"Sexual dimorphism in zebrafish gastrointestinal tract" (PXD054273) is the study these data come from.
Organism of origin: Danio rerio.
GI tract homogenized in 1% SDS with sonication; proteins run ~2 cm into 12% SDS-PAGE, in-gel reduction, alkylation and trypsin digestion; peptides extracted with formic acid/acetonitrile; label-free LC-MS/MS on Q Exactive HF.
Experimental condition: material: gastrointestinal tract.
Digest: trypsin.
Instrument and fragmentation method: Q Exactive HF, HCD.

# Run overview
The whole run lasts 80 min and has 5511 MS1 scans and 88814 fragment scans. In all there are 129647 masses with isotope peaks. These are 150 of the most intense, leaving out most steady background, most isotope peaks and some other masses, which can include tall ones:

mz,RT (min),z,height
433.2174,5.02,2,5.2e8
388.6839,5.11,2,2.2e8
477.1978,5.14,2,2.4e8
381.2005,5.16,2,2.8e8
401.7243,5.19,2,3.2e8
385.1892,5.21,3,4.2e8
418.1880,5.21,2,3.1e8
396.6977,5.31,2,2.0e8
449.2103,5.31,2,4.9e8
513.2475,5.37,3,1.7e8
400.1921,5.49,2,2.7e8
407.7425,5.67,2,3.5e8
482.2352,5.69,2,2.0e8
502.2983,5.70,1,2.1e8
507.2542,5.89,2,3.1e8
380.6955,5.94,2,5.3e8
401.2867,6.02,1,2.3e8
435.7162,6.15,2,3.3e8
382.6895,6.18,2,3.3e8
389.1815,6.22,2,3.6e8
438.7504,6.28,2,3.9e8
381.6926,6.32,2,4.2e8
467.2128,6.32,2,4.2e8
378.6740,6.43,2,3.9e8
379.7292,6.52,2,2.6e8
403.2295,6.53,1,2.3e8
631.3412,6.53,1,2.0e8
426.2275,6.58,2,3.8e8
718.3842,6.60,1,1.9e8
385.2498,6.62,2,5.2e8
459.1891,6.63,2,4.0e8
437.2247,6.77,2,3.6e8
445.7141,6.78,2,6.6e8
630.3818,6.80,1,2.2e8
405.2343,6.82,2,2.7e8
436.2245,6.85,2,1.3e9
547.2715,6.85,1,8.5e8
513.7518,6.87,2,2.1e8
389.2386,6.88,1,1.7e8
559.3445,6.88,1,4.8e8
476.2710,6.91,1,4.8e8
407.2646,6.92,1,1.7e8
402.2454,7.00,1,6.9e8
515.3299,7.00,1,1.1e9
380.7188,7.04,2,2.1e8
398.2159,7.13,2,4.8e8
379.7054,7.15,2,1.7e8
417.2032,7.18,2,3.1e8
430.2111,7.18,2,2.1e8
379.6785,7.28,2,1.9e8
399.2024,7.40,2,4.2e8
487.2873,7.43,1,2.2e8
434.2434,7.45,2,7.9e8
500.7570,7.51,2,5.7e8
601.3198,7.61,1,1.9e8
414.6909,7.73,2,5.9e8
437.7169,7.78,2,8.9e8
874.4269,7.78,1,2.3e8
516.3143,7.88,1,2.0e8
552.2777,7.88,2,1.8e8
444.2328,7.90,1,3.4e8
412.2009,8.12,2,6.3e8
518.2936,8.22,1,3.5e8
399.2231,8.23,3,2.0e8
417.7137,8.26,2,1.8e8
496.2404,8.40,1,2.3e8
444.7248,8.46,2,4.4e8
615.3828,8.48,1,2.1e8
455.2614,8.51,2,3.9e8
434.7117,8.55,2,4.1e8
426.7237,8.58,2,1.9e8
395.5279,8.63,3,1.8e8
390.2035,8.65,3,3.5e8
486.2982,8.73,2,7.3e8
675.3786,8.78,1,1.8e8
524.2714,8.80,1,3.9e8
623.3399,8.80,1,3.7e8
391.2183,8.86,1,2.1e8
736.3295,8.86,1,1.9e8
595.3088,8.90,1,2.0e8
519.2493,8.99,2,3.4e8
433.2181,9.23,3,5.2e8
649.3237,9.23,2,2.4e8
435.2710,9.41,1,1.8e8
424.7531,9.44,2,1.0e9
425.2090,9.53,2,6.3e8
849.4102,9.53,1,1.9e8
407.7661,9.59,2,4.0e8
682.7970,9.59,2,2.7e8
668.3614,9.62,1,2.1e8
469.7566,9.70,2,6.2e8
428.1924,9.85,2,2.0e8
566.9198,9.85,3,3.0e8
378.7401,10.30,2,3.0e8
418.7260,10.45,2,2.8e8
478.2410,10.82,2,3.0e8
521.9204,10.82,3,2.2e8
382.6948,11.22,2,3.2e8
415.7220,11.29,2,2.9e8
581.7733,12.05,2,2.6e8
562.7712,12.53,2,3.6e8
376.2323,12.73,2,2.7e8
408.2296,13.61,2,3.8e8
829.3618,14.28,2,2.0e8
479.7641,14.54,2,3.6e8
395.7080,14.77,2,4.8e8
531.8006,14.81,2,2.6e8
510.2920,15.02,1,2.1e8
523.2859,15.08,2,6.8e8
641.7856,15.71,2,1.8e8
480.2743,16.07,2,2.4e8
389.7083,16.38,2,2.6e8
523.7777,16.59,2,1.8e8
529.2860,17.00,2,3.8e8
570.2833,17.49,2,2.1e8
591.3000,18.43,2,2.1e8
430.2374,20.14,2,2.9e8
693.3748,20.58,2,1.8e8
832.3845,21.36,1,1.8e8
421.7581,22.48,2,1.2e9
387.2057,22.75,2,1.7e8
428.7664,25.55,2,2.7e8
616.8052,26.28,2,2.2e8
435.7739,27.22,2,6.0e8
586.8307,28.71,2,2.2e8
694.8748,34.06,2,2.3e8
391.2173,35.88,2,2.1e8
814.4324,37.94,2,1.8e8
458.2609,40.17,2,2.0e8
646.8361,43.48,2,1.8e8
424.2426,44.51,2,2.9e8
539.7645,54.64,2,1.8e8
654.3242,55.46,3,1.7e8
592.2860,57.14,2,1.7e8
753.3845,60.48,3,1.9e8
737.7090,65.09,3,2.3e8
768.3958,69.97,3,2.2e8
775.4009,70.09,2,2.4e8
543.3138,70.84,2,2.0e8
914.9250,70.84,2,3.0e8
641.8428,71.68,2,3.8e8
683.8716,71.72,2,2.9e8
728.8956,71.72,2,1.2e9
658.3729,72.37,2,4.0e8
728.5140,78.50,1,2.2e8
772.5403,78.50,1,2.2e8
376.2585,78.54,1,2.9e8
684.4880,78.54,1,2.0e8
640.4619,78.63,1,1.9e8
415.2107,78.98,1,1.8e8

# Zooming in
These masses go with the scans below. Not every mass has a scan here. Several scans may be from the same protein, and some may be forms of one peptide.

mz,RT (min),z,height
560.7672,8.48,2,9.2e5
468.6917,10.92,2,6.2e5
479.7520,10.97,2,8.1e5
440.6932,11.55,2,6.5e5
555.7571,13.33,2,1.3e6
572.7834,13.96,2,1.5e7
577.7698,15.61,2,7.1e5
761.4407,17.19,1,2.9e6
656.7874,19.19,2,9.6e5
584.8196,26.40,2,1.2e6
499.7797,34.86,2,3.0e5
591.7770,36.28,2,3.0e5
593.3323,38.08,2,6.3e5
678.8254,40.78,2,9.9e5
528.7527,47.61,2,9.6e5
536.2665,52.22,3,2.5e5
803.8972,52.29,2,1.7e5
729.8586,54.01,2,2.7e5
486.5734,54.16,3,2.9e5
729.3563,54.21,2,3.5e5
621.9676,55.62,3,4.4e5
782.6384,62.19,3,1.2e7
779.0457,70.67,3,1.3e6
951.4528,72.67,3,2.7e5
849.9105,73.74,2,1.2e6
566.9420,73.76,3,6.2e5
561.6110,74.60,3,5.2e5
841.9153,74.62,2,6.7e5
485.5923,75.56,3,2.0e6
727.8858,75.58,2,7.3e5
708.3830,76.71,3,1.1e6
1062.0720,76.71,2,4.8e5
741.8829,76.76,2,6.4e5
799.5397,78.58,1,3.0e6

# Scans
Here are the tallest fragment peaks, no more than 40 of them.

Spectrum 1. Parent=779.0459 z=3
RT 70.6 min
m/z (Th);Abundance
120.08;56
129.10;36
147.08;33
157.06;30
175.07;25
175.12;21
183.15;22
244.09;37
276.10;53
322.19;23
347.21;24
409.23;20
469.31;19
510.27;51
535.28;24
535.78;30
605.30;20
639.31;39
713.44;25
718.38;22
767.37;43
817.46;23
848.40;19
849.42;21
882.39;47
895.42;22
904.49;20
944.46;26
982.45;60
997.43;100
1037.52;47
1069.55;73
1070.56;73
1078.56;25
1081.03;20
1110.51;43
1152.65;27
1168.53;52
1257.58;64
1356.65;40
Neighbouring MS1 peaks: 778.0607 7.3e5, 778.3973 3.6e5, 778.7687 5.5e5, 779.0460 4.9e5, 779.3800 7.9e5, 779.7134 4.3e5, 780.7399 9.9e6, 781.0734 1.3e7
Interpretation: SSSPLEQHLVFLDDQEYATR [firm, 99%]
Assigned peaks:
y1 +R	175.12
y3 +AT	347.21
y4 +Y	510.27
y5 +E	639.31
y6 +Q	767.37
y7 +D	882.39
y8 +D	997.43
y9 +L	1110.51
y10 +F	1257.58
y11 +V	1356.65
y17^2	1037.52
b2 +SS	175.07
b10	1078.56
b19^2	1081.03
b2-H2O	157.06
b3-H2O	244.09
b8-H2O	848.40
a2	147.08
PLEQH internal	605.30
immonium F	120.08

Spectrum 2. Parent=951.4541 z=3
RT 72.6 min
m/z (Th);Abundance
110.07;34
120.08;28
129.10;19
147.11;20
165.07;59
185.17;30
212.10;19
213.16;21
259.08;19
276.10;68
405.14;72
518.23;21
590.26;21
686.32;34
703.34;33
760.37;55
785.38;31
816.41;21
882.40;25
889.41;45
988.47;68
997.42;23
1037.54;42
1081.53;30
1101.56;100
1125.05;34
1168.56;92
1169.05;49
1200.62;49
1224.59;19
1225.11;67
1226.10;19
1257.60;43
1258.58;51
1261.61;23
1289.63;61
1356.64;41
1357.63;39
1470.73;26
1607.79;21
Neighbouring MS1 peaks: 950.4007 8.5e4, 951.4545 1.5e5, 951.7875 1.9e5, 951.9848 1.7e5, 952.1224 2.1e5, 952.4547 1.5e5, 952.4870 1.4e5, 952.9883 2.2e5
Compared with scan 1, the neutral mass is about 517.22 Da heavier. Recurring here: that scan's y7, y8, y11 and y17^2.
Interpretation: M(ox)QELSSSPLEQHLVFLDDQEYATR [good, 90%]
Assigned peaks:
y7	882.40
y8 +D	997.42
y11 +VFL	1356.64
y17^2	1037.54
y21^2	1224.59
b2 +M(ox)Q	276.10
b3 +E	405.14
b4 +L	518.23
b2-CH4SO	212.10
b2-NH3	259.08
immonium H	110.07
immonium F	120.08

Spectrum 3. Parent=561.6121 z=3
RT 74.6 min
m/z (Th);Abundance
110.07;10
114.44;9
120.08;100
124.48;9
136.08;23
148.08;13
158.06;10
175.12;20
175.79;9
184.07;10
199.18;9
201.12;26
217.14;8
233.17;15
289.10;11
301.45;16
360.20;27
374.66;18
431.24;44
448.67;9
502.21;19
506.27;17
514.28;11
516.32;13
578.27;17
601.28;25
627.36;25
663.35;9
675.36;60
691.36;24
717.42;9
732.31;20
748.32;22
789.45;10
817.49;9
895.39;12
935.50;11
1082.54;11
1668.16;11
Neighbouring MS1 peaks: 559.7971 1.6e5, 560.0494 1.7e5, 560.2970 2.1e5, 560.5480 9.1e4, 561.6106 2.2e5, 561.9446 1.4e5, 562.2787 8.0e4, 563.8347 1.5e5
Interpretation: C(cam)QNVVMFILM(ox)AGQR [fair, 80%]; else C(cam)QNVVM(ox)FILMAGQR [speculative, 15%]
Same sequence; the site is what is uncertain.
Assigned peaks for the first candidate:
y1 +R	175.12
y3 +GQ	360.20
y4 +A	431.24
y5 +M(ox)	578.27
y6 +L	691.36
y9 +MFI	1082.54
b2 +C(cam)Q	289.10
b4 +NV	502.21
b5 +V	601.28
b6 +M	732.31
y6-CH4SO	627.36
immonium F	120.08

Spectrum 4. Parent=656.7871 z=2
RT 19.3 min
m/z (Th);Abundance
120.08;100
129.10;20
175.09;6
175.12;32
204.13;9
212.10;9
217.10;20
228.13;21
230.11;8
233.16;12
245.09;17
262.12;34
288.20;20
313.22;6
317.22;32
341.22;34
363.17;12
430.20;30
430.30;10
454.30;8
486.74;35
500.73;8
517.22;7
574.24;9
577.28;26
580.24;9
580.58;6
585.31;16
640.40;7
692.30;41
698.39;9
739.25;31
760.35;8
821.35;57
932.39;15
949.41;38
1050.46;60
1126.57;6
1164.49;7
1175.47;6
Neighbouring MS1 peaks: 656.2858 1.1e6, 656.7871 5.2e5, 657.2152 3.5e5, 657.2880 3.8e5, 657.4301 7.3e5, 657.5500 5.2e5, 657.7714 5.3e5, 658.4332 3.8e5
Interpretation: FNTQEDC(cam)EIR via the M+1 peak [firm, 99%]
Assigned peaks:
y1 +R	175.12
y2 +I	288.20
y4 +C(cam)E	577.28
y5 +D	692.30
y6 +E	821.35
y7 +Q	949.41
y8 +T	1050.46
y9 +N	1164.49
b2 +FN	262.12
b3 +T	363.17
y8-NH3^2	517.22
y9-NH3^2	574.24
b2-NH3	245.09
TQ-H2O internal	212.10
TQ internal	230.11
immonium F	120.08

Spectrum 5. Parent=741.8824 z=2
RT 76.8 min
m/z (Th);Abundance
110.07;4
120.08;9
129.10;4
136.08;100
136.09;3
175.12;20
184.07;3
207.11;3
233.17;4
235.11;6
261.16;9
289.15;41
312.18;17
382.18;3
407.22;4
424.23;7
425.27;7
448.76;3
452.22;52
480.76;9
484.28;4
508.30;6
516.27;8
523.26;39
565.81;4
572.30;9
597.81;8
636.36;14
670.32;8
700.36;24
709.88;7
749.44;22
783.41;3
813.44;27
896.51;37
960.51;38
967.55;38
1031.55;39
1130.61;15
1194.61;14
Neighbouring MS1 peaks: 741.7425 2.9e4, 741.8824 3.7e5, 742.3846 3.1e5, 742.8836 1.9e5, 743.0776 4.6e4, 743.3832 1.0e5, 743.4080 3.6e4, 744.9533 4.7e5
Interpretation: (fo)-FLYAFLQM(ox)LHR [good, 90%]
Assigned peaks:
y1 +R	175.12
y2 +H	312.18
y3 +L	425.27
y4 +M(ox)	572.30
y5 +Q	700.36
y6 +L	813.44
y6^2	407.22
y7 +F	960.51
y7^2	480.76
y8 +A	1031.55
y8^2	516.27
y9 +Y	1194.61
y9^2	597.81
b2 +(fo)-FL	289.15
b3 +Y	452.22
b4 +A	523.26
b5 +F	670.32
b6 +L	783.41
y4-CH4SO	508.30
y5-CH4SO	636.36
y6-CH4SO	749.44
y7-CH4SO	896.51
y7-CH4SO^2	448.76
y8-CH4SO	967.55
y8-CH4SO^2	484.28
y9-CH4SO	1130.61
y9-CH4SO^2	565.81
a2	261.16
a3	424.23
precursor-CH4SO^2	709.88
YA-CO internal	207.11
YA internal	235.11
YAF internal	382.18
immonium H	110.07
immonium F	120.08
immonium Y	136.08

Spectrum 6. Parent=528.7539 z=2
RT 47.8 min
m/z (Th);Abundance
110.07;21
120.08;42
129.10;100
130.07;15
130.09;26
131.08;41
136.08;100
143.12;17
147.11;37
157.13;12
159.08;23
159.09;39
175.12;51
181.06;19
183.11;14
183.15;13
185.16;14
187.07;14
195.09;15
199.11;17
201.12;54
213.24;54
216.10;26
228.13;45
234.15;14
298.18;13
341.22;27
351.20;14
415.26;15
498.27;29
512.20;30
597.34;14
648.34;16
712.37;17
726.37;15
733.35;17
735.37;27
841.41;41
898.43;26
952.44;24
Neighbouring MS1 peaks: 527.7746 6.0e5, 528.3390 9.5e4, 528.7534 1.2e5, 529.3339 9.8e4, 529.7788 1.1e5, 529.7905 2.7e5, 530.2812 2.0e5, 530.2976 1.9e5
Interpretation: SQEDVFGFK [firm, 99%]
Assigned peaks:
y1 +K	147.11
y3 +GF	351.20
y4 +F	498.27
y5 +V	597.34
y6 +D	712.37
y7 +E	841.41
b2 +SQ	216.10
y1-H2O	129.10
y1-NH3	130.09
y8-NH3	952.44
immonium F	120.08

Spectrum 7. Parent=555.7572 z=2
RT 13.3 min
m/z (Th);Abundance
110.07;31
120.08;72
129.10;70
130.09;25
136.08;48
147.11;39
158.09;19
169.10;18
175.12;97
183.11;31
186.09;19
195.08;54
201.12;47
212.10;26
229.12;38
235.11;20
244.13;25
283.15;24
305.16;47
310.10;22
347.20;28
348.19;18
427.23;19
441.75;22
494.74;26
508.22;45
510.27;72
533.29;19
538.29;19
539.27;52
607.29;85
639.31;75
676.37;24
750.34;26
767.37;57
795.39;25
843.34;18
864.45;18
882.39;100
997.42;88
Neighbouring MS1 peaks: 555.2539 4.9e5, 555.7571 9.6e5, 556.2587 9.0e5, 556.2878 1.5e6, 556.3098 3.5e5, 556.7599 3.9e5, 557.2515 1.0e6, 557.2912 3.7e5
Against scan 1, the neutral mass is about 1224.62 Da lighter. Shared peaks include that scan's y1, y3, y4, y5, y6, y7 and y8.
Interpretation: LDDQEYATR [firm, 99%]
Assigned peaks:
y1 +R	175.12
y3 +AT	347.20
y4 +Y	510.27
y5 +E	639.31
y6 +Q	767.37
y7 +D	882.39
y8 +D	997.42
b2 +LD	229.12
y1-NH3	158.09
y6-NH3	750.34
a2	201.12
YA internal	235.11
immonium Y	136.08

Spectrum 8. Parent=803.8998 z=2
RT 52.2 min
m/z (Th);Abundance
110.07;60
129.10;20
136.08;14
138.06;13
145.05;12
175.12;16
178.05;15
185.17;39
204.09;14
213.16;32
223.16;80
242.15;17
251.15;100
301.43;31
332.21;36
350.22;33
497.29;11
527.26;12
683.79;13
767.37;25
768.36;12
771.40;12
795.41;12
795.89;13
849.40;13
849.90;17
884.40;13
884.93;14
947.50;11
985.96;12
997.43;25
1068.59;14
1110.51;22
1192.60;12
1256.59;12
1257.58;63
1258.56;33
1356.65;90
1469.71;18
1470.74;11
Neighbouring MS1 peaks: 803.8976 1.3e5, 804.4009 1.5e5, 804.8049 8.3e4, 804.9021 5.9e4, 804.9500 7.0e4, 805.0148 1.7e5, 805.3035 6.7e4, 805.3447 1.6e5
Against scan 7, the neutral mass is about 496.29 Da heavier. Shared peaks include scan 7's y1, y6 and y8.
Interpretation: HLVFLDDQEYATR [firm, 99%]
Assigned peaks:
y1 +R	175.12
y6	767.37
y8 +DD	997.43
y9 +L	1110.51
y10 +F	1257.58
y11 +V	1356.65
b2 +HL	251.15
b3 +V	350.22
b4 +F	497.29
b3-H2O	332.21
a2	223.16
LV-CO internal	185.17
LV internal	213.16
immonium H	110.07
immonium Y	136.08

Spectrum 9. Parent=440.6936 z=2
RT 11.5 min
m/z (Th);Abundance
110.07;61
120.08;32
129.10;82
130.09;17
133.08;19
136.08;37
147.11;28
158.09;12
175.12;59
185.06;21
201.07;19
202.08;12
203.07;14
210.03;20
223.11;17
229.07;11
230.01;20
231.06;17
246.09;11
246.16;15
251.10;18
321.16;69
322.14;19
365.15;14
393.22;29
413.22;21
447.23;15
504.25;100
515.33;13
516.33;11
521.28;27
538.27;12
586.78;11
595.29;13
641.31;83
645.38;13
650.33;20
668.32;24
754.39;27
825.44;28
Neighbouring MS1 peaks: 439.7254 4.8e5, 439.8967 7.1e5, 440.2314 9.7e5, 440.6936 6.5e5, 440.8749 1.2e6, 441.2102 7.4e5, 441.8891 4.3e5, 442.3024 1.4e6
Interpretation: DDEQFAR [firm, 99%]
Assigned peaks:
y1 +R	175.12
y2 +A	246.16
y3 +F	393.22
y4 +Q	521.28
y5 +E	650.33
b2 +DD	231.06
y1-NH3	158.09
y4-NH3	504.25
a2	203.07
immonium F	120.08
Another precursor seems to contribute: MNSYAIHGSGAGR (3+, m/z 440.88): b2 246.09, y5 447.23, y7 641.31, y8 754.39, y9 825.44

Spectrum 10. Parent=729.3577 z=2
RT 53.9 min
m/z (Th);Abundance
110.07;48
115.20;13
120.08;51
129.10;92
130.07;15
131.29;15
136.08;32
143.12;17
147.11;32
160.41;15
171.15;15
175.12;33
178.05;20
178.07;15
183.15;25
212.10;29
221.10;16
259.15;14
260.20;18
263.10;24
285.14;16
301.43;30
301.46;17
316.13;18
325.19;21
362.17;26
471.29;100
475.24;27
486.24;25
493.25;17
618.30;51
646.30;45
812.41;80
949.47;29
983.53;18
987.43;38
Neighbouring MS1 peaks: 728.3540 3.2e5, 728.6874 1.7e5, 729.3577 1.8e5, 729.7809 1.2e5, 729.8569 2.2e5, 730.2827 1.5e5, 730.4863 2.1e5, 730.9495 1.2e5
Interpretation: FDVFHPEDPNIK [firm, 99%]
Assigned peaks:
y1 +K	147.11
y2 +I	260.20
y4 +PN	471.29
y7 +PED	812.41
y8 +H	949.47
y8^2	475.24
b2 +FD	263.10
b3 +V	362.17
b5 +FH	646.30
b8 +PED	987.43
y1-H2O	129.10
a5	618.30
PN internal	212.10
FH internal	285.14
PNI internal	325.19
immonium H	110.07
immonium F	120.08

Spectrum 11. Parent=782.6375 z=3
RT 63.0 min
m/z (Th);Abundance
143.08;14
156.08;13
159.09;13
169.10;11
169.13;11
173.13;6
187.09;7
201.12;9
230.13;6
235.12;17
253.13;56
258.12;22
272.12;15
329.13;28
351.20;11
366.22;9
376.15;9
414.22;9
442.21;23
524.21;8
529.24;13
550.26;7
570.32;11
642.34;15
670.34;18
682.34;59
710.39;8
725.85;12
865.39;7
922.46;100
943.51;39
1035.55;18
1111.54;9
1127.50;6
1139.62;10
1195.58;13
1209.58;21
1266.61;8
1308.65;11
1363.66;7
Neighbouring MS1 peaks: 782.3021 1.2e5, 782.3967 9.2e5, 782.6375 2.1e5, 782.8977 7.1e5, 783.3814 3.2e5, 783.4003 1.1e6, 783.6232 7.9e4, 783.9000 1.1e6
Interpretation: unknown

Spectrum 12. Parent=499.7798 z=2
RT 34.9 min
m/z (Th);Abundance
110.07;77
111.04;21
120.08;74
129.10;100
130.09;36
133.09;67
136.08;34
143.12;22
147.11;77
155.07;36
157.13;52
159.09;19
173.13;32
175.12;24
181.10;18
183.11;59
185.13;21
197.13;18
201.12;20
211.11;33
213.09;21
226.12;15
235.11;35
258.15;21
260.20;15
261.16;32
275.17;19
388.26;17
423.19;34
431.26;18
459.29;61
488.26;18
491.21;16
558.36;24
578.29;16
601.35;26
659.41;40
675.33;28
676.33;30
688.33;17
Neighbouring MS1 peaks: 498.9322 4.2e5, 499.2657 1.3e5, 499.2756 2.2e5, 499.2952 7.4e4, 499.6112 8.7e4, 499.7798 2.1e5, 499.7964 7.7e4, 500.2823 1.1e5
Interpretation: (pyro)-QVETVALQK [firm, 99%]
Assigned peaks:
y1 +K	147.11
y2 +Q	275.17
y3 +L	388.26
y4 +A	459.29
y5 +V	558.36
y6 +T	659.41
b2 +(pyro)-QV	211.11
y1-H2O	129.10
y1-NH3	130.09
y2-NH3	258.15
b4-H2O	423.19
a2	183.11

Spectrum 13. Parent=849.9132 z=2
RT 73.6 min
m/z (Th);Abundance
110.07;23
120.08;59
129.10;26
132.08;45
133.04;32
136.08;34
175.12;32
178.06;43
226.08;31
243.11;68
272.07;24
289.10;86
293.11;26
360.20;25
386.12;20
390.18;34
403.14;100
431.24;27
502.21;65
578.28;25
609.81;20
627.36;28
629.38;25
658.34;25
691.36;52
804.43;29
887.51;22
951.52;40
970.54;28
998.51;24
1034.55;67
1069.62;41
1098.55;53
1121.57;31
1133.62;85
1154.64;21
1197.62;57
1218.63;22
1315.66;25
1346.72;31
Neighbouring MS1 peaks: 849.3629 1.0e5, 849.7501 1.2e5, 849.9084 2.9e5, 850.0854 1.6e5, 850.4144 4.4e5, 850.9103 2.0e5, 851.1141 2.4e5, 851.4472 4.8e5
Interpretation: C(cam)QNVVM(ox)FILM(ox)AGQR [firm, 99%]
Assigned peaks:
y1 +R	175.12
y3 +GQ	360.20
y4 +A	431.24
y5 +M(ox)	578.28
y6 +L	691.36
y7 +I	804.43
y8 +F	951.52
y9 +M(ox)	1098.55
y10 +V	1197.62
b2 +C(cam)Q	289.10
b3 +N	403.14
b4 +V	502.21
b9	1121.57
y9-CH4SO	1034.55
y10-CH4SO	1133.62
b2-NH3	272.07
b3-NH3	386.12
a1	133.04
QN internal	243.11
immonium F	120.08

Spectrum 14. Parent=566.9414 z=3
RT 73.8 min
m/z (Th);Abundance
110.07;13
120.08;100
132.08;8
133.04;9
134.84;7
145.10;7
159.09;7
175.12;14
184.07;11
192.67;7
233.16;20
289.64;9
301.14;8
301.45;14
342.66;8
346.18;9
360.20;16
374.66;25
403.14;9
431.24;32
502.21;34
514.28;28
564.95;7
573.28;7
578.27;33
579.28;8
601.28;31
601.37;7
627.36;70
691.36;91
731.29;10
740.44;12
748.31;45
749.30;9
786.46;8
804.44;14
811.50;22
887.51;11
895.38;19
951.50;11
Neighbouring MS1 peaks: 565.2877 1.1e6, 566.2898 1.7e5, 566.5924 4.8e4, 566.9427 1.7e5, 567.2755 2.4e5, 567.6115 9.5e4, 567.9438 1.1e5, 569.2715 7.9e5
Same neutral mass as scan 13, at another charge and at about the same time. Shared peaks include that scan's b4, y1, y3, y4, y5, y6, y7 and y8.
Interpretation: C(cam)QNVVM(ox)FILM(ox)AGQR [firm, 99%]
Assigned peaks:
y1 +R	175.12
y3 +GQ	360.20
y4 +A	431.24
y5 +M(ox)	578.27
y5^2	289.64
y6 +L	691.36
y6^2	346.18
y7 +I	804.44
y8 +F	951.50
b3 +C(cam)QN	403.14
b4 +V	502.21
b5 +V	601.28
b6 +M(ox)	748.31
b7 +F	895.38
y5-CH4SO	514.28
y6-CH4SO	627.36
y7-CH4SO	740.44
y8-CH4SO	887.51
b6-NH3	731.29
a1	133.04
a5	573.28
immonium F	120.08

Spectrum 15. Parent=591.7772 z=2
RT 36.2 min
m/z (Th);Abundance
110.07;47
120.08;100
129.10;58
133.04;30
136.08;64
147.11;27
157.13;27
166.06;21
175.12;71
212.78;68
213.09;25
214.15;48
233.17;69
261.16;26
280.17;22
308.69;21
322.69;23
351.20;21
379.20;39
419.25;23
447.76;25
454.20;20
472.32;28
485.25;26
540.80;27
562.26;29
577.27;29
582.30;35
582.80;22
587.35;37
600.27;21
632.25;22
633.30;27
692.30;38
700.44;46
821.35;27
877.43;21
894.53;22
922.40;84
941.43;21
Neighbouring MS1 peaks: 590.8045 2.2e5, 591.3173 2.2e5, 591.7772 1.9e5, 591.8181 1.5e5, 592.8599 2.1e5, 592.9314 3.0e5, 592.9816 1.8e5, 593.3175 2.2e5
Interpretation: FLTEDEC(cam)LR [good, 90%]
Assigned peaks:
y1 +R	175.12
y4 +EC(cam)L	577.27
y5 +D	692.30
y6 +E	821.35
y7 +T	922.40
b2 +FL	261.16
a2	233.17
immonium F	120.08
immonium C(cam)	133.04

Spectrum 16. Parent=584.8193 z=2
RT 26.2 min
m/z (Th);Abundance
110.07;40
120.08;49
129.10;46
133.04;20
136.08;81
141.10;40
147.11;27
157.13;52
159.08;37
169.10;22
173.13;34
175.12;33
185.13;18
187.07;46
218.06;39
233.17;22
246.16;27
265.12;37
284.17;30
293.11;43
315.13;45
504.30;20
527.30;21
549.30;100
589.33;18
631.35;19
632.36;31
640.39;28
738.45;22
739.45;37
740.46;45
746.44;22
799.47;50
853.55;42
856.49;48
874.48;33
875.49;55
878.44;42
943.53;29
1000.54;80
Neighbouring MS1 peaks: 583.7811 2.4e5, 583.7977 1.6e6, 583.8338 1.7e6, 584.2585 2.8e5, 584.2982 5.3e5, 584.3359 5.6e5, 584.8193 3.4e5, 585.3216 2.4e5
Interpretation: APGSGPLLTEAR [firm, 99%]
Assigned peaks:
y1 +R	175.12
y2 +A	246.16
y5 +LTE	589.33
y7 +PL	799.47
y8 +G	856.49
y9 +S	943.53
y10 +G	1000.54
y11^2 +P	549.30
b2 +AP	169.10
a2	141.10

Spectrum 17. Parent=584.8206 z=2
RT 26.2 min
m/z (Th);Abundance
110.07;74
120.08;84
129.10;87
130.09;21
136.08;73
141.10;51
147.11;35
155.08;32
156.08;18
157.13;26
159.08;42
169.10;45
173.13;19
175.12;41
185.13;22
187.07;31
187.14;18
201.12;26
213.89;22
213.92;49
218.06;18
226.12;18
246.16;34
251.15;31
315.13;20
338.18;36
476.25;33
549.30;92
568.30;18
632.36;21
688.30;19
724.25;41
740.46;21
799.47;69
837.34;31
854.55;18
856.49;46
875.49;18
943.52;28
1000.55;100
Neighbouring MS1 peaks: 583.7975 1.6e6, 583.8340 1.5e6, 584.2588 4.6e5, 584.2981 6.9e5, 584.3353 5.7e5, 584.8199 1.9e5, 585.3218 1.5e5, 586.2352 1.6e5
Same precursor as scan 16 and at about the same time. The peaks in common include that scan's b2, y1, y2, y7, y8, y9, y10 and y11^2.
Interpretation: APGSGPLLTEAR [firm, 99%]
Assigned peaks:
y1 +R	175.12
y2 +A	246.16
y4 +TE	476.25
y7 +PLL	799.47
y8 +G	856.49
y9 +S	943.52
y10 +G	1000.55
y11^2 +P	549.30
b2 +AP	169.10
b3 +G	226.12
a2	141.10

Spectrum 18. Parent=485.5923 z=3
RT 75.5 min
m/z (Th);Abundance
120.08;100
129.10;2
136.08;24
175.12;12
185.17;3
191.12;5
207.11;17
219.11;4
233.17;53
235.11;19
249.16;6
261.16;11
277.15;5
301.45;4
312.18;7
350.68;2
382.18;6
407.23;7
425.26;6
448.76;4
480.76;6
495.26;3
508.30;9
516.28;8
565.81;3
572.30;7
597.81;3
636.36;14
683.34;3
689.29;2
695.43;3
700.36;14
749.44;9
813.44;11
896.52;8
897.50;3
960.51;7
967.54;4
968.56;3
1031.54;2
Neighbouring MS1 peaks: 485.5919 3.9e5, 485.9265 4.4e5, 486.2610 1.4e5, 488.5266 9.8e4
Against scan 5, the neutral mass is about 28.00 Da lighter. Recurring here: scan 5's y5, y6, y6^2, y7, y7^2, y8, y8^2 and y9^2. Moved by the same mass: scan 5's b2 to 261.16, b4 to 495.26.
Interpretation: FLYAFLQM(ox)LHR [firm, 99%]
Assigned peaks:
y1 +R	175.12
y2 +H	312.18
y3 +L	425.26
y4 +M(ox)	572.30
y5 +Q	700.36
y5^2	350.68
y6 +L	813.44
y6^2	407.23
y7 +F	960.51
y7^2	480.76
y8 +A	1031.54
y8^2	516.28
y9^2 +Y	597.81
b2 +FL	261.16
b4 +YA	495.26
y4-CH4SO	508.30
y5-CH4SO	636.36
y6-CH4SO	749.44
y7-CH4SO	896.52
y7-CH4SO^2	448.76
y9-CH4SO^2	565.81
a2	233.17
AF-CO internal	191.12
YA-CO internal	207.11
AF internal	219.11
YA internal	235.11
LY-CO internal	249.16
LY internal	277.15
YAF internal	382.18
immonium F	120.08
immonium Y	136.08

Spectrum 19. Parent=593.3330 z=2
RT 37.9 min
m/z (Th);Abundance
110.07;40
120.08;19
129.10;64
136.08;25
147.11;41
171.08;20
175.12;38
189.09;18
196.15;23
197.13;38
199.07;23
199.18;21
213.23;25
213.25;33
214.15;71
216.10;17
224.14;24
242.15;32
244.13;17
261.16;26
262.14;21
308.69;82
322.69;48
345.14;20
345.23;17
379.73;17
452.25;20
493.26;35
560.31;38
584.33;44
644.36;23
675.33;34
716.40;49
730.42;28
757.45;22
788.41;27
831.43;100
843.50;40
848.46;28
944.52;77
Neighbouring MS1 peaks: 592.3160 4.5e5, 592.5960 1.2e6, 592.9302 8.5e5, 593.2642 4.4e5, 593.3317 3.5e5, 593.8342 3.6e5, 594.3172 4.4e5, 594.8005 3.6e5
Interpretation: QLLN(deam)GVSQAVR [firm, 99%]
Assigned peaks:
y1 +R	175.12
y3 +AV	345.23
y5 +SQ	560.31
y7 +GV	716.40
y8 +N(deam)	831.43
y9 +L	944.52
b2 +QL	242.15
b2-H2O	224.14
b4-H2O	452.25
a2	214.15
precursor-H2O^2	584.33
GVS internal	244.13

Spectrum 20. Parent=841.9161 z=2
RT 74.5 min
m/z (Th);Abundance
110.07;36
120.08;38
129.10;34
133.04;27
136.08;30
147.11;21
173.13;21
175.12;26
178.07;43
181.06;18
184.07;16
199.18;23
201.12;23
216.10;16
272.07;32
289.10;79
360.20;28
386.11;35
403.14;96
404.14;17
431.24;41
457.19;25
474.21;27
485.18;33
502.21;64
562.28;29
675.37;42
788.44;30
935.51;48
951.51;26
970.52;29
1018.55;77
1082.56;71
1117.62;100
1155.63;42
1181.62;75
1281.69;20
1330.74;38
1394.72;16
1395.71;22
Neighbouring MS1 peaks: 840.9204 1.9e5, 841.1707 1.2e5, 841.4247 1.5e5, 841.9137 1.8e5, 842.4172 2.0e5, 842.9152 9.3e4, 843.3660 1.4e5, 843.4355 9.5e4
Relative to scan 14, the neutral mass is about 15.98 Da lighter. The peaks in common include that scan's b3, b4, y1, y3 and y4. Shifted by that mass: scan 14's y5 to 562.28, y6 to 675.37, y7 to 788.44, y8 to 935.51.
Interpretation: C(cam)QNVVM(ox)FILMAGQR [firm, 99%]
Assigned peaks:
y1 +R	175.12
y3 +GQ	360.20
y4 +A	431.24
y5 +M	562.28
y6 +L	675.37
y7 +I	788.44
y8 +F	935.51
y9 +M(ox)	1082.56
y10 +V	1181.62
y12 +NV	1394.72
b2 +C(cam)Q	289.10
b3 +N	403.14
b4 +V	502.21
y9-CH4SO	1018.55
y10-CH4SO	1117.62
y12-CH4SO	1330.74
b2-NH3	272.07
b3-NH3	386.11
b4-NH3	485.18
a1	133.04
a4	474.21
immonium F	120.08
y12 isotope	1395.71

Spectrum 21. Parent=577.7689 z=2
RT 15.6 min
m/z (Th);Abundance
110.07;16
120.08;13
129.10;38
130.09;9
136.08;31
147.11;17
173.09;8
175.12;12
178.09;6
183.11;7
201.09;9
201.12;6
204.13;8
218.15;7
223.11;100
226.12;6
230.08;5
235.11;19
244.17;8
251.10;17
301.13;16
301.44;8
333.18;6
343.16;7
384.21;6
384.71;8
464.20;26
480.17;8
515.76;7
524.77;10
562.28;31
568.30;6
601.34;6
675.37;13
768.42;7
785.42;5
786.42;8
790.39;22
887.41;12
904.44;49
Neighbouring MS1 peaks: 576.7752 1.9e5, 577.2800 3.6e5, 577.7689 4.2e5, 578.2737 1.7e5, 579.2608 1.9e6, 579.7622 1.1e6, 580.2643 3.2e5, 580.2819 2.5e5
Interpretation: SYNDITQDAK [firm, 99%]
Assigned peaks:
y1 +K	147.11
y2 +A	218.15
y3 +D	333.18
y5 +TQ	562.28
y6 +I	675.37
y7 +D	790.39
y8 +N	904.44
b2 +SY	251.10
b4 +ND	480.17
y1-H2O	129.10
y1-NH3	130.09
y2-NH3	201.12
y8-NH3	887.41
a2	223.11
ND internal	230.08
NDI internal	343.16
immonium Y	136.08

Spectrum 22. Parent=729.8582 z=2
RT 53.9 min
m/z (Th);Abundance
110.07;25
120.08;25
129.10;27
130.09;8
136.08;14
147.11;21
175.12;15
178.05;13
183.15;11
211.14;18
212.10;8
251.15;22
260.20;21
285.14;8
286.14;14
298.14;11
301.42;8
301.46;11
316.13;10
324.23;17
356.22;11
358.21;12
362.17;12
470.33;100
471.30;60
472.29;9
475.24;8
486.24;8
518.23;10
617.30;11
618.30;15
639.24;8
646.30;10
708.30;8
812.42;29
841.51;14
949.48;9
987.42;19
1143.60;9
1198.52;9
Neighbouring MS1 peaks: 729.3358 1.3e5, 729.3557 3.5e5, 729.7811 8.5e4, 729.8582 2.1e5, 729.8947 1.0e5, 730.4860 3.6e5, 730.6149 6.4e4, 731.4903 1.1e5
Interpretation: FDVFHPEDPNIK via the M+1 peak [firm, 99%]
Assigned peaks:
y1 +K	147.11
y2 +I	260.20
y4 +PN	471.30
y7 +PED	812.42
y8 +H	949.48
y8^2	475.24
b3 +FDV	362.17
b5 +FH	646.30
b8 +PED	987.42
b10 +PN	1198.52
y1-H2O	129.10
y1-NH3	130.09
a5	618.30
immonium H	110.07
immonium F	120.08

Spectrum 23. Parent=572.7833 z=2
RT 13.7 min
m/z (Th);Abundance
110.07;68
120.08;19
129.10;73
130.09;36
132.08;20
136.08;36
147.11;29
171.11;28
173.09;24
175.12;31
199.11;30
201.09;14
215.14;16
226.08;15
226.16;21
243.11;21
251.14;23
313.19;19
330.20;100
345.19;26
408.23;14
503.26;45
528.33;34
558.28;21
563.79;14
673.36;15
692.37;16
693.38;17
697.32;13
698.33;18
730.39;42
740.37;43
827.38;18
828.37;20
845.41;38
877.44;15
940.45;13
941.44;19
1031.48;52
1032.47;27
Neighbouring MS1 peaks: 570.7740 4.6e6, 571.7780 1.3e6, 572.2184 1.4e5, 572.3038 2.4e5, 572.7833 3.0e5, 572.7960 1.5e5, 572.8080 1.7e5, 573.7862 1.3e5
Interpretation: IGEDGGLGTP(ox)GR [fair, 75%]
Assigned peaks:
y1 +R	175.12
y3 +P(ox)G	345.19
y5 +GT	503.26
y7 +GL	673.36
y8 +G	730.39
y9 +D	845.41
y11 +GE	1031.48
b2 +IG	171.11
y9-NH3	828.37
precursor-H2O^2	563.79

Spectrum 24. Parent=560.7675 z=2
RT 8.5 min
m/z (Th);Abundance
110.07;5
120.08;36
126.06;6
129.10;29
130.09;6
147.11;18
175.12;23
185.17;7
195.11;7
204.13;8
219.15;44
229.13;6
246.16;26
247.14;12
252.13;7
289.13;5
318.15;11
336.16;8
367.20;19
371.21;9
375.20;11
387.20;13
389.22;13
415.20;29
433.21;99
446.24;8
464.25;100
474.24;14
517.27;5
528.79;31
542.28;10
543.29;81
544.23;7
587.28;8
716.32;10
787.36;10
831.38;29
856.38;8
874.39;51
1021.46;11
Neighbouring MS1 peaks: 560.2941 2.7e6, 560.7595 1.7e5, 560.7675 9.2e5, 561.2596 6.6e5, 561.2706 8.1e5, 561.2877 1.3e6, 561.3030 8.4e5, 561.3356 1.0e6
Interpretation: VFSAESEHSK [firm, 99%]
Assigned peaks:
y1 +K	147.11
y3 +HS	371.21
y5 +SE	587.28
y6 +E	716.32
y7 +A	787.36
y8 +S	874.39
y9 +F	1021.46
b2 +VF	247.14
y1-H2O	129.10
y1-NH3	130.09
y8-H2O	856.38
b2-H2O	229.13
b4-H2O	387.20
a2	219.15
immonium H	110.07
immonium F	120.08

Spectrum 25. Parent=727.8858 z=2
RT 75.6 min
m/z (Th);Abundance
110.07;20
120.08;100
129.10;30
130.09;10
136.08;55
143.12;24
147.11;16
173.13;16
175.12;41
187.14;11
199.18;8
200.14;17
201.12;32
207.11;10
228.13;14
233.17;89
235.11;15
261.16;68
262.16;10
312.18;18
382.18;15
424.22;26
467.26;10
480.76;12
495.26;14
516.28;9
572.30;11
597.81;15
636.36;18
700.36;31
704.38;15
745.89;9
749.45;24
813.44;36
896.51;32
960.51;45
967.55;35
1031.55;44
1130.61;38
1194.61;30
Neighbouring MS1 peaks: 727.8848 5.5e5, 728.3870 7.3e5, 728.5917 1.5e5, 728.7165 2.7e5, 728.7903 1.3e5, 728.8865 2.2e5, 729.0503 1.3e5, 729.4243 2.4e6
Same neutral mass as scan 18, at another charge and at about the same time. Recurring here: that scan's y4, y5, y6, y7, y7^2, y8, y8^2 and y9^2.
Interpretation: FLYAFLQM(ox)LHR [firm, 99%]
Assigned peaks:
y1 +R	175.12
y2 +H	312.18
y4 +M(ox)L	572.30
y5 +Q	700.36
y6 +L	813.44
y7 +F	960.51
y7^2	480.76
y8 +A	1031.55
y8^2	516.28
y9 +Y	1194.61
y9^2	597.81
b2 +FL	261.16
b3 +Y	424.22
b4 +A	495.26
y5-CH4SO	636.36
y6-CH4SO	749.45
y7-CH4SO	896.51
y8-CH4SO	967.55
y9-CH4SO	1130.61
a2	233.17
a4	467.26
YA-CO internal	207.11
YA internal	235.11
YAF internal	382.18
immonium H	110.07
immonium F	120.08
immonium Y	136.08

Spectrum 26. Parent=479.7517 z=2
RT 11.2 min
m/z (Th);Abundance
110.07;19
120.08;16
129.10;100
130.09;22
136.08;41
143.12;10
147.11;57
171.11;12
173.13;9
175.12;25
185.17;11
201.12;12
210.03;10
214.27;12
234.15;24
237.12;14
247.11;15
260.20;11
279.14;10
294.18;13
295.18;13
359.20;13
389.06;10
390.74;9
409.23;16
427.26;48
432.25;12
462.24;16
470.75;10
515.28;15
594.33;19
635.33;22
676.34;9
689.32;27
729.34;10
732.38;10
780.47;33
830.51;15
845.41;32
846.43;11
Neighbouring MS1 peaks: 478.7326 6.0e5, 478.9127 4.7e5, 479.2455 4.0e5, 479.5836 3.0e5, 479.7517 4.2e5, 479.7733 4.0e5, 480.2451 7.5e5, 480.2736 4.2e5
Interpretation: IGVSNEPSR [firm, 99%]
Assigned peaks:
y1 +R	175.12
y3 +PS	359.20
y6 +SNE	689.32
y8 +GV	845.41
b2 +IG	171.11
a2	143.12
precursor-H2O^2	470.75

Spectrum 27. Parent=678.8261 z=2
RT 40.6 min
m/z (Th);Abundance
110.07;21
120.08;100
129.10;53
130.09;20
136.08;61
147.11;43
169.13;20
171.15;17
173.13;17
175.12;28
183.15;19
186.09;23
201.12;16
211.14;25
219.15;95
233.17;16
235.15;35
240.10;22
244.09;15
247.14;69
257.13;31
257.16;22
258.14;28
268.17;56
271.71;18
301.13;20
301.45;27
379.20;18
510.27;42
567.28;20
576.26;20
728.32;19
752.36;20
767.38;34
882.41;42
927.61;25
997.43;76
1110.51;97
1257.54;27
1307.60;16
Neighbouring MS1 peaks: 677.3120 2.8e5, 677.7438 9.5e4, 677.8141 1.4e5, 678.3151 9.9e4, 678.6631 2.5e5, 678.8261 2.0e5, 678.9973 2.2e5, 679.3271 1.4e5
Against scan 7, this peptide measures about 246.14 Da heavier. Recurring here: that scan's y1, y4, y6, y7 and y8.
Interpretation: VFLDDQEYATR [firm, 99%]
Assigned peaks:
y1 +R	175.12
y4 +YAT	510.27
y6 +QE	767.38
y7 +D	882.41
y8 +D	997.43
y9 +L	1110.51
b2 +VF	247.14
a2	219.15
immonium F	120.08
immonium Y	136.08

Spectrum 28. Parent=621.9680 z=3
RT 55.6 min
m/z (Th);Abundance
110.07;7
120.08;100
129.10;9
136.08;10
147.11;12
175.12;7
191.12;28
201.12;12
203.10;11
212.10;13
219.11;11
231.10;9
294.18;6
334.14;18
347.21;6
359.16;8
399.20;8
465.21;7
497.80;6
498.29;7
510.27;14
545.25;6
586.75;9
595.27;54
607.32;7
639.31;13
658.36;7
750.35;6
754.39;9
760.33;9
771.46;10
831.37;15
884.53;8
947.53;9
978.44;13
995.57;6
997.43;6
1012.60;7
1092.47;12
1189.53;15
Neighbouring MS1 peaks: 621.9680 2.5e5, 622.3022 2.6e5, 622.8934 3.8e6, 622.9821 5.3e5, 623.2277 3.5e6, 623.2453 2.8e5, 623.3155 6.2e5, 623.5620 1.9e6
Relative to scan 8, the neutral mass is about 257.10 Da heavier. Shared peaks include scan 8's y1 and y8. Moved by the same mass: scan 8's b3 to 607.32 (b5 here), b4 to 754.39 (b6 here).
Interpretation: EQHLVFLDDQEYATR [firm, 99%]
Assigned peaks:
y1 +R	175.12
y3 +AT	347.21
y4 +Y	510.27
y5 +E	639.31
y8 +DDQ	997.43
b5	607.32
b6 +F	754.39
y6-NH3	750.35
immonium H	110.07
immonium F	120.08
immonium Y	136.08

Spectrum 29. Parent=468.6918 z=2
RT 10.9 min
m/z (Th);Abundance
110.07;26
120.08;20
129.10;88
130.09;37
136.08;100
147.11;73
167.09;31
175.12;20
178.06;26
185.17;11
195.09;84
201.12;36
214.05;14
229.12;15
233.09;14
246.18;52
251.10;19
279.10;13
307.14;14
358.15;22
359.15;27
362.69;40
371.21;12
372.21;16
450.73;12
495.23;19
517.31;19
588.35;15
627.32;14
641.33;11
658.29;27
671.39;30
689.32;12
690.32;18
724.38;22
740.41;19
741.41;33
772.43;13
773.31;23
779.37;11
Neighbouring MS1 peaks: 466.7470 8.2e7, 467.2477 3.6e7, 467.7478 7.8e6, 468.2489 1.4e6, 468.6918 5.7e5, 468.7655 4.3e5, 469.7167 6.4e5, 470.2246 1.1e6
Interpretation: YDYSTC(cam)K [firm, 99%]
Assigned peaks:
y1 +K	147.11
y2 +C(cam)	307.14
y4 +ST	495.23
y5 +Y	658.29
y6 +D	773.31
b2 +YD	279.10
y1-H2O	129.10
y1-NH3	130.09
a2	251.10
immonium Y	136.08

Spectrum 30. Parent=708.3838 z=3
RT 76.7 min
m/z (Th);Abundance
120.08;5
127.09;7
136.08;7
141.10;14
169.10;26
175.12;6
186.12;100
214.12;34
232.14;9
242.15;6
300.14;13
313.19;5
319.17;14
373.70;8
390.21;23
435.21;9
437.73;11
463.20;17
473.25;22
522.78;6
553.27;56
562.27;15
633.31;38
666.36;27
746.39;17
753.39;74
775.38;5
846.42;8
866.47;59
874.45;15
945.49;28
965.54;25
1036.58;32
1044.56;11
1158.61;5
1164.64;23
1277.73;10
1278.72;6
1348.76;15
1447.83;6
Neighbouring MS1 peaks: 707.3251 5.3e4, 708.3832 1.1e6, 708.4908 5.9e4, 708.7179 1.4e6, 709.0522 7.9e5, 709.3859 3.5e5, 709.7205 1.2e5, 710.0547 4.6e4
Interpretation: NVPAMYVAIQAVLSLYASGR [firm, 99%]
Assigned peaks:
y1 +R	175.12
y2 +G	232.14
y3 +S	319.17
y4 +A	390.21
y5 +Y	553.27
y6 +L	666.36
y7 +S	753.39
y8 +L	866.47
y9 +V	965.54
y10 +A	1036.58
y11 +Q	1164.64
y12 +I	1277.73
y13 +A	1348.76
y14 +V	1447.83
b2 +NV	214.12
b7	775.38
b8 +A	846.42
b11 +IQA	1158.61
a2	186.12
PA-CO internal	141.10
PA internal	169.10
IQ internal	242.15
PAM internal	300.14
AIQ internal	313.19
PAMY internal	463.20
PAMYV internal	562.27
PAMYVA internal	633.31
immonium Y	136.08

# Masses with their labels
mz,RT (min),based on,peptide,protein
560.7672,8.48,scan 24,VFSAESEHSK,Collagen alpha-6(VI) chain isoform X1 (A0AC58H351)
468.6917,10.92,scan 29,YDYSTC(cam)K,msmbl
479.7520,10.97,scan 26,IGVSNEPSR,Collagen alpha-6(VI) chain isoform X1 (A0AC58H351)
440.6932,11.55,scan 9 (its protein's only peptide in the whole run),DDEQFAR,pttg1ip2 (rests on one peptide)
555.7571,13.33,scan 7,LDDQEYATR,Collagen alpha-6(VI) chain isoform X1 (A0AC58H351)
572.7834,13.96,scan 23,IGEDGGLGTP(ox)GR (uncertain),"Collagen alpha-6(VI) chain isoform X1 (A0AC58H351), if the peptide is right"
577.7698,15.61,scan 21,SYNDITQDAK,gusb
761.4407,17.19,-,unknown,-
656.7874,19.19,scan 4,FNTQEDC(cam)EIR via the M+1 peak,Collagen alpha-6(VI) chain isoform X1 (A0AC58H351)
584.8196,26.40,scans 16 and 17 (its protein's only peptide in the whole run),APGSGPLLTEAR,ermp1 (rests on one peptide)
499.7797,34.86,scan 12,(pyro)-QVETVALQK,Collagen alpha-6(VI) chain isoform X1 (A0AC58H351)
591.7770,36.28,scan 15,FLTEDEC(cam)LR,Collagen alpha-6(VI) chain isoform X1 (A0AC58H351)
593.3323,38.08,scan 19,QLLN(deam)GVSQAVR,prcp
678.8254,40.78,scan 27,VFLDDQEYATR,Collagen alpha-6(VI) chain isoform X1 (A0AC58H351)
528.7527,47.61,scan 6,SQEDVFGFK,prcp
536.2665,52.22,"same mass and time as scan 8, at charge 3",HLVFLDDQEYATR,Collagen alpha-6(VI) chain isoform X1 (A0AC58H351)
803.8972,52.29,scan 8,HLVFLDDQEYATR,Collagen alpha-6(VI) chain isoform X1 (A0AC58H351)
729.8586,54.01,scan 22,FDVFHPEDPNIK via the M+1 peak,msmbl
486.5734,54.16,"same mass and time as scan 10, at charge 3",FDVFHPEDPNIK,msmbl
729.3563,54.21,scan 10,FDVFHPEDPNIK,msmbl
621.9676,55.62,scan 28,EQHLVFLDDQEYATR,Collagen alpha-6(VI) chain isoform X1 (A0AC58H351)
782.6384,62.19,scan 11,unknown,-
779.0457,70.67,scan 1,SSSPLEQHLVFLDDQEYATR,Collagen alpha-6(VI) chain isoform X1 (A0AC58H351)
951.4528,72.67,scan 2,M(ox)QELSSSPLEQHLVFLDDQEYATR,Collagen alpha-6(VI) chain isoform X1 (A0AC58H351)
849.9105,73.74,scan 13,C(cam)QNVVM(ox)FILM(ox)AGQR,Collagen alpha-6(VI) chain isoform X1 (A0AC58H351)
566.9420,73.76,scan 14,C(cam)QNVVM(ox)FILM(ox)AGQR,Collagen alpha-6(VI) chain isoform X1 (A0AC58H351)
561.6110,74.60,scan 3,C(cam)QNVVMFILM(ox)AGQR (site uncertain),Collagen alpha-6(VI) chain isoform X1 (A0AC58H351)
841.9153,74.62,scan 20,C(cam)QNVVM(ox)FILMAGQR,Collagen alpha-6(VI) chain isoform X1 (A0AC58H351)
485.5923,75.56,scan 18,FLYAFLQM(ox)LHR,Collagen alpha-6(VI) chain isoform X1 (A0AC58H351)
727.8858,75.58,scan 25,FLYAFLQM(ox)LHR,Collagen alpha-6(VI) chain isoform X1 (A0AC58H351)
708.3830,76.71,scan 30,NVPAMYVAIQAVLSLYASGR,a variant or close relative of actba
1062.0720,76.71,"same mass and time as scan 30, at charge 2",NVPAMYVAIQAVLSLYASGR,a variant or close relative of actba
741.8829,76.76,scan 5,(fo)-FLYAFLQM(ox)LHR,Collagen alpha-6(VI) chain isoform X1 (A0AC58H351)
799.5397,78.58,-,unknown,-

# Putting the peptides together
- Scans 1, 2, 3, 4, 5, 7, 8, 12, 13, 14, 15, 18, 20, 24, 25, 26, 27 and 28: 13 peptides of Collagen alpha-6(VI) chain isoform X1 (LOC100535278, A0AC58H351). These scans cover residues 1765-1773, 2382-2390, 2470-2479, 2491-2504, 2510-2544, 2680-2688 and 2751-2760 of its 2774 residues. Scan 23 may belong here too.
- Scans 6 and 19: 2 peptides of Lysosomal Pro-X carboxypeptidase (prcp, A0A8M3ASI7). These scans cover residues 266-274 and 321-331 of its 521 residues.
- Scans 10, 22 and 29: 2 peptides of Prostate-associated microseminoprotein (msmbl, A0AB13A7F1). These scans cover residues 83-101 of its 109 residues.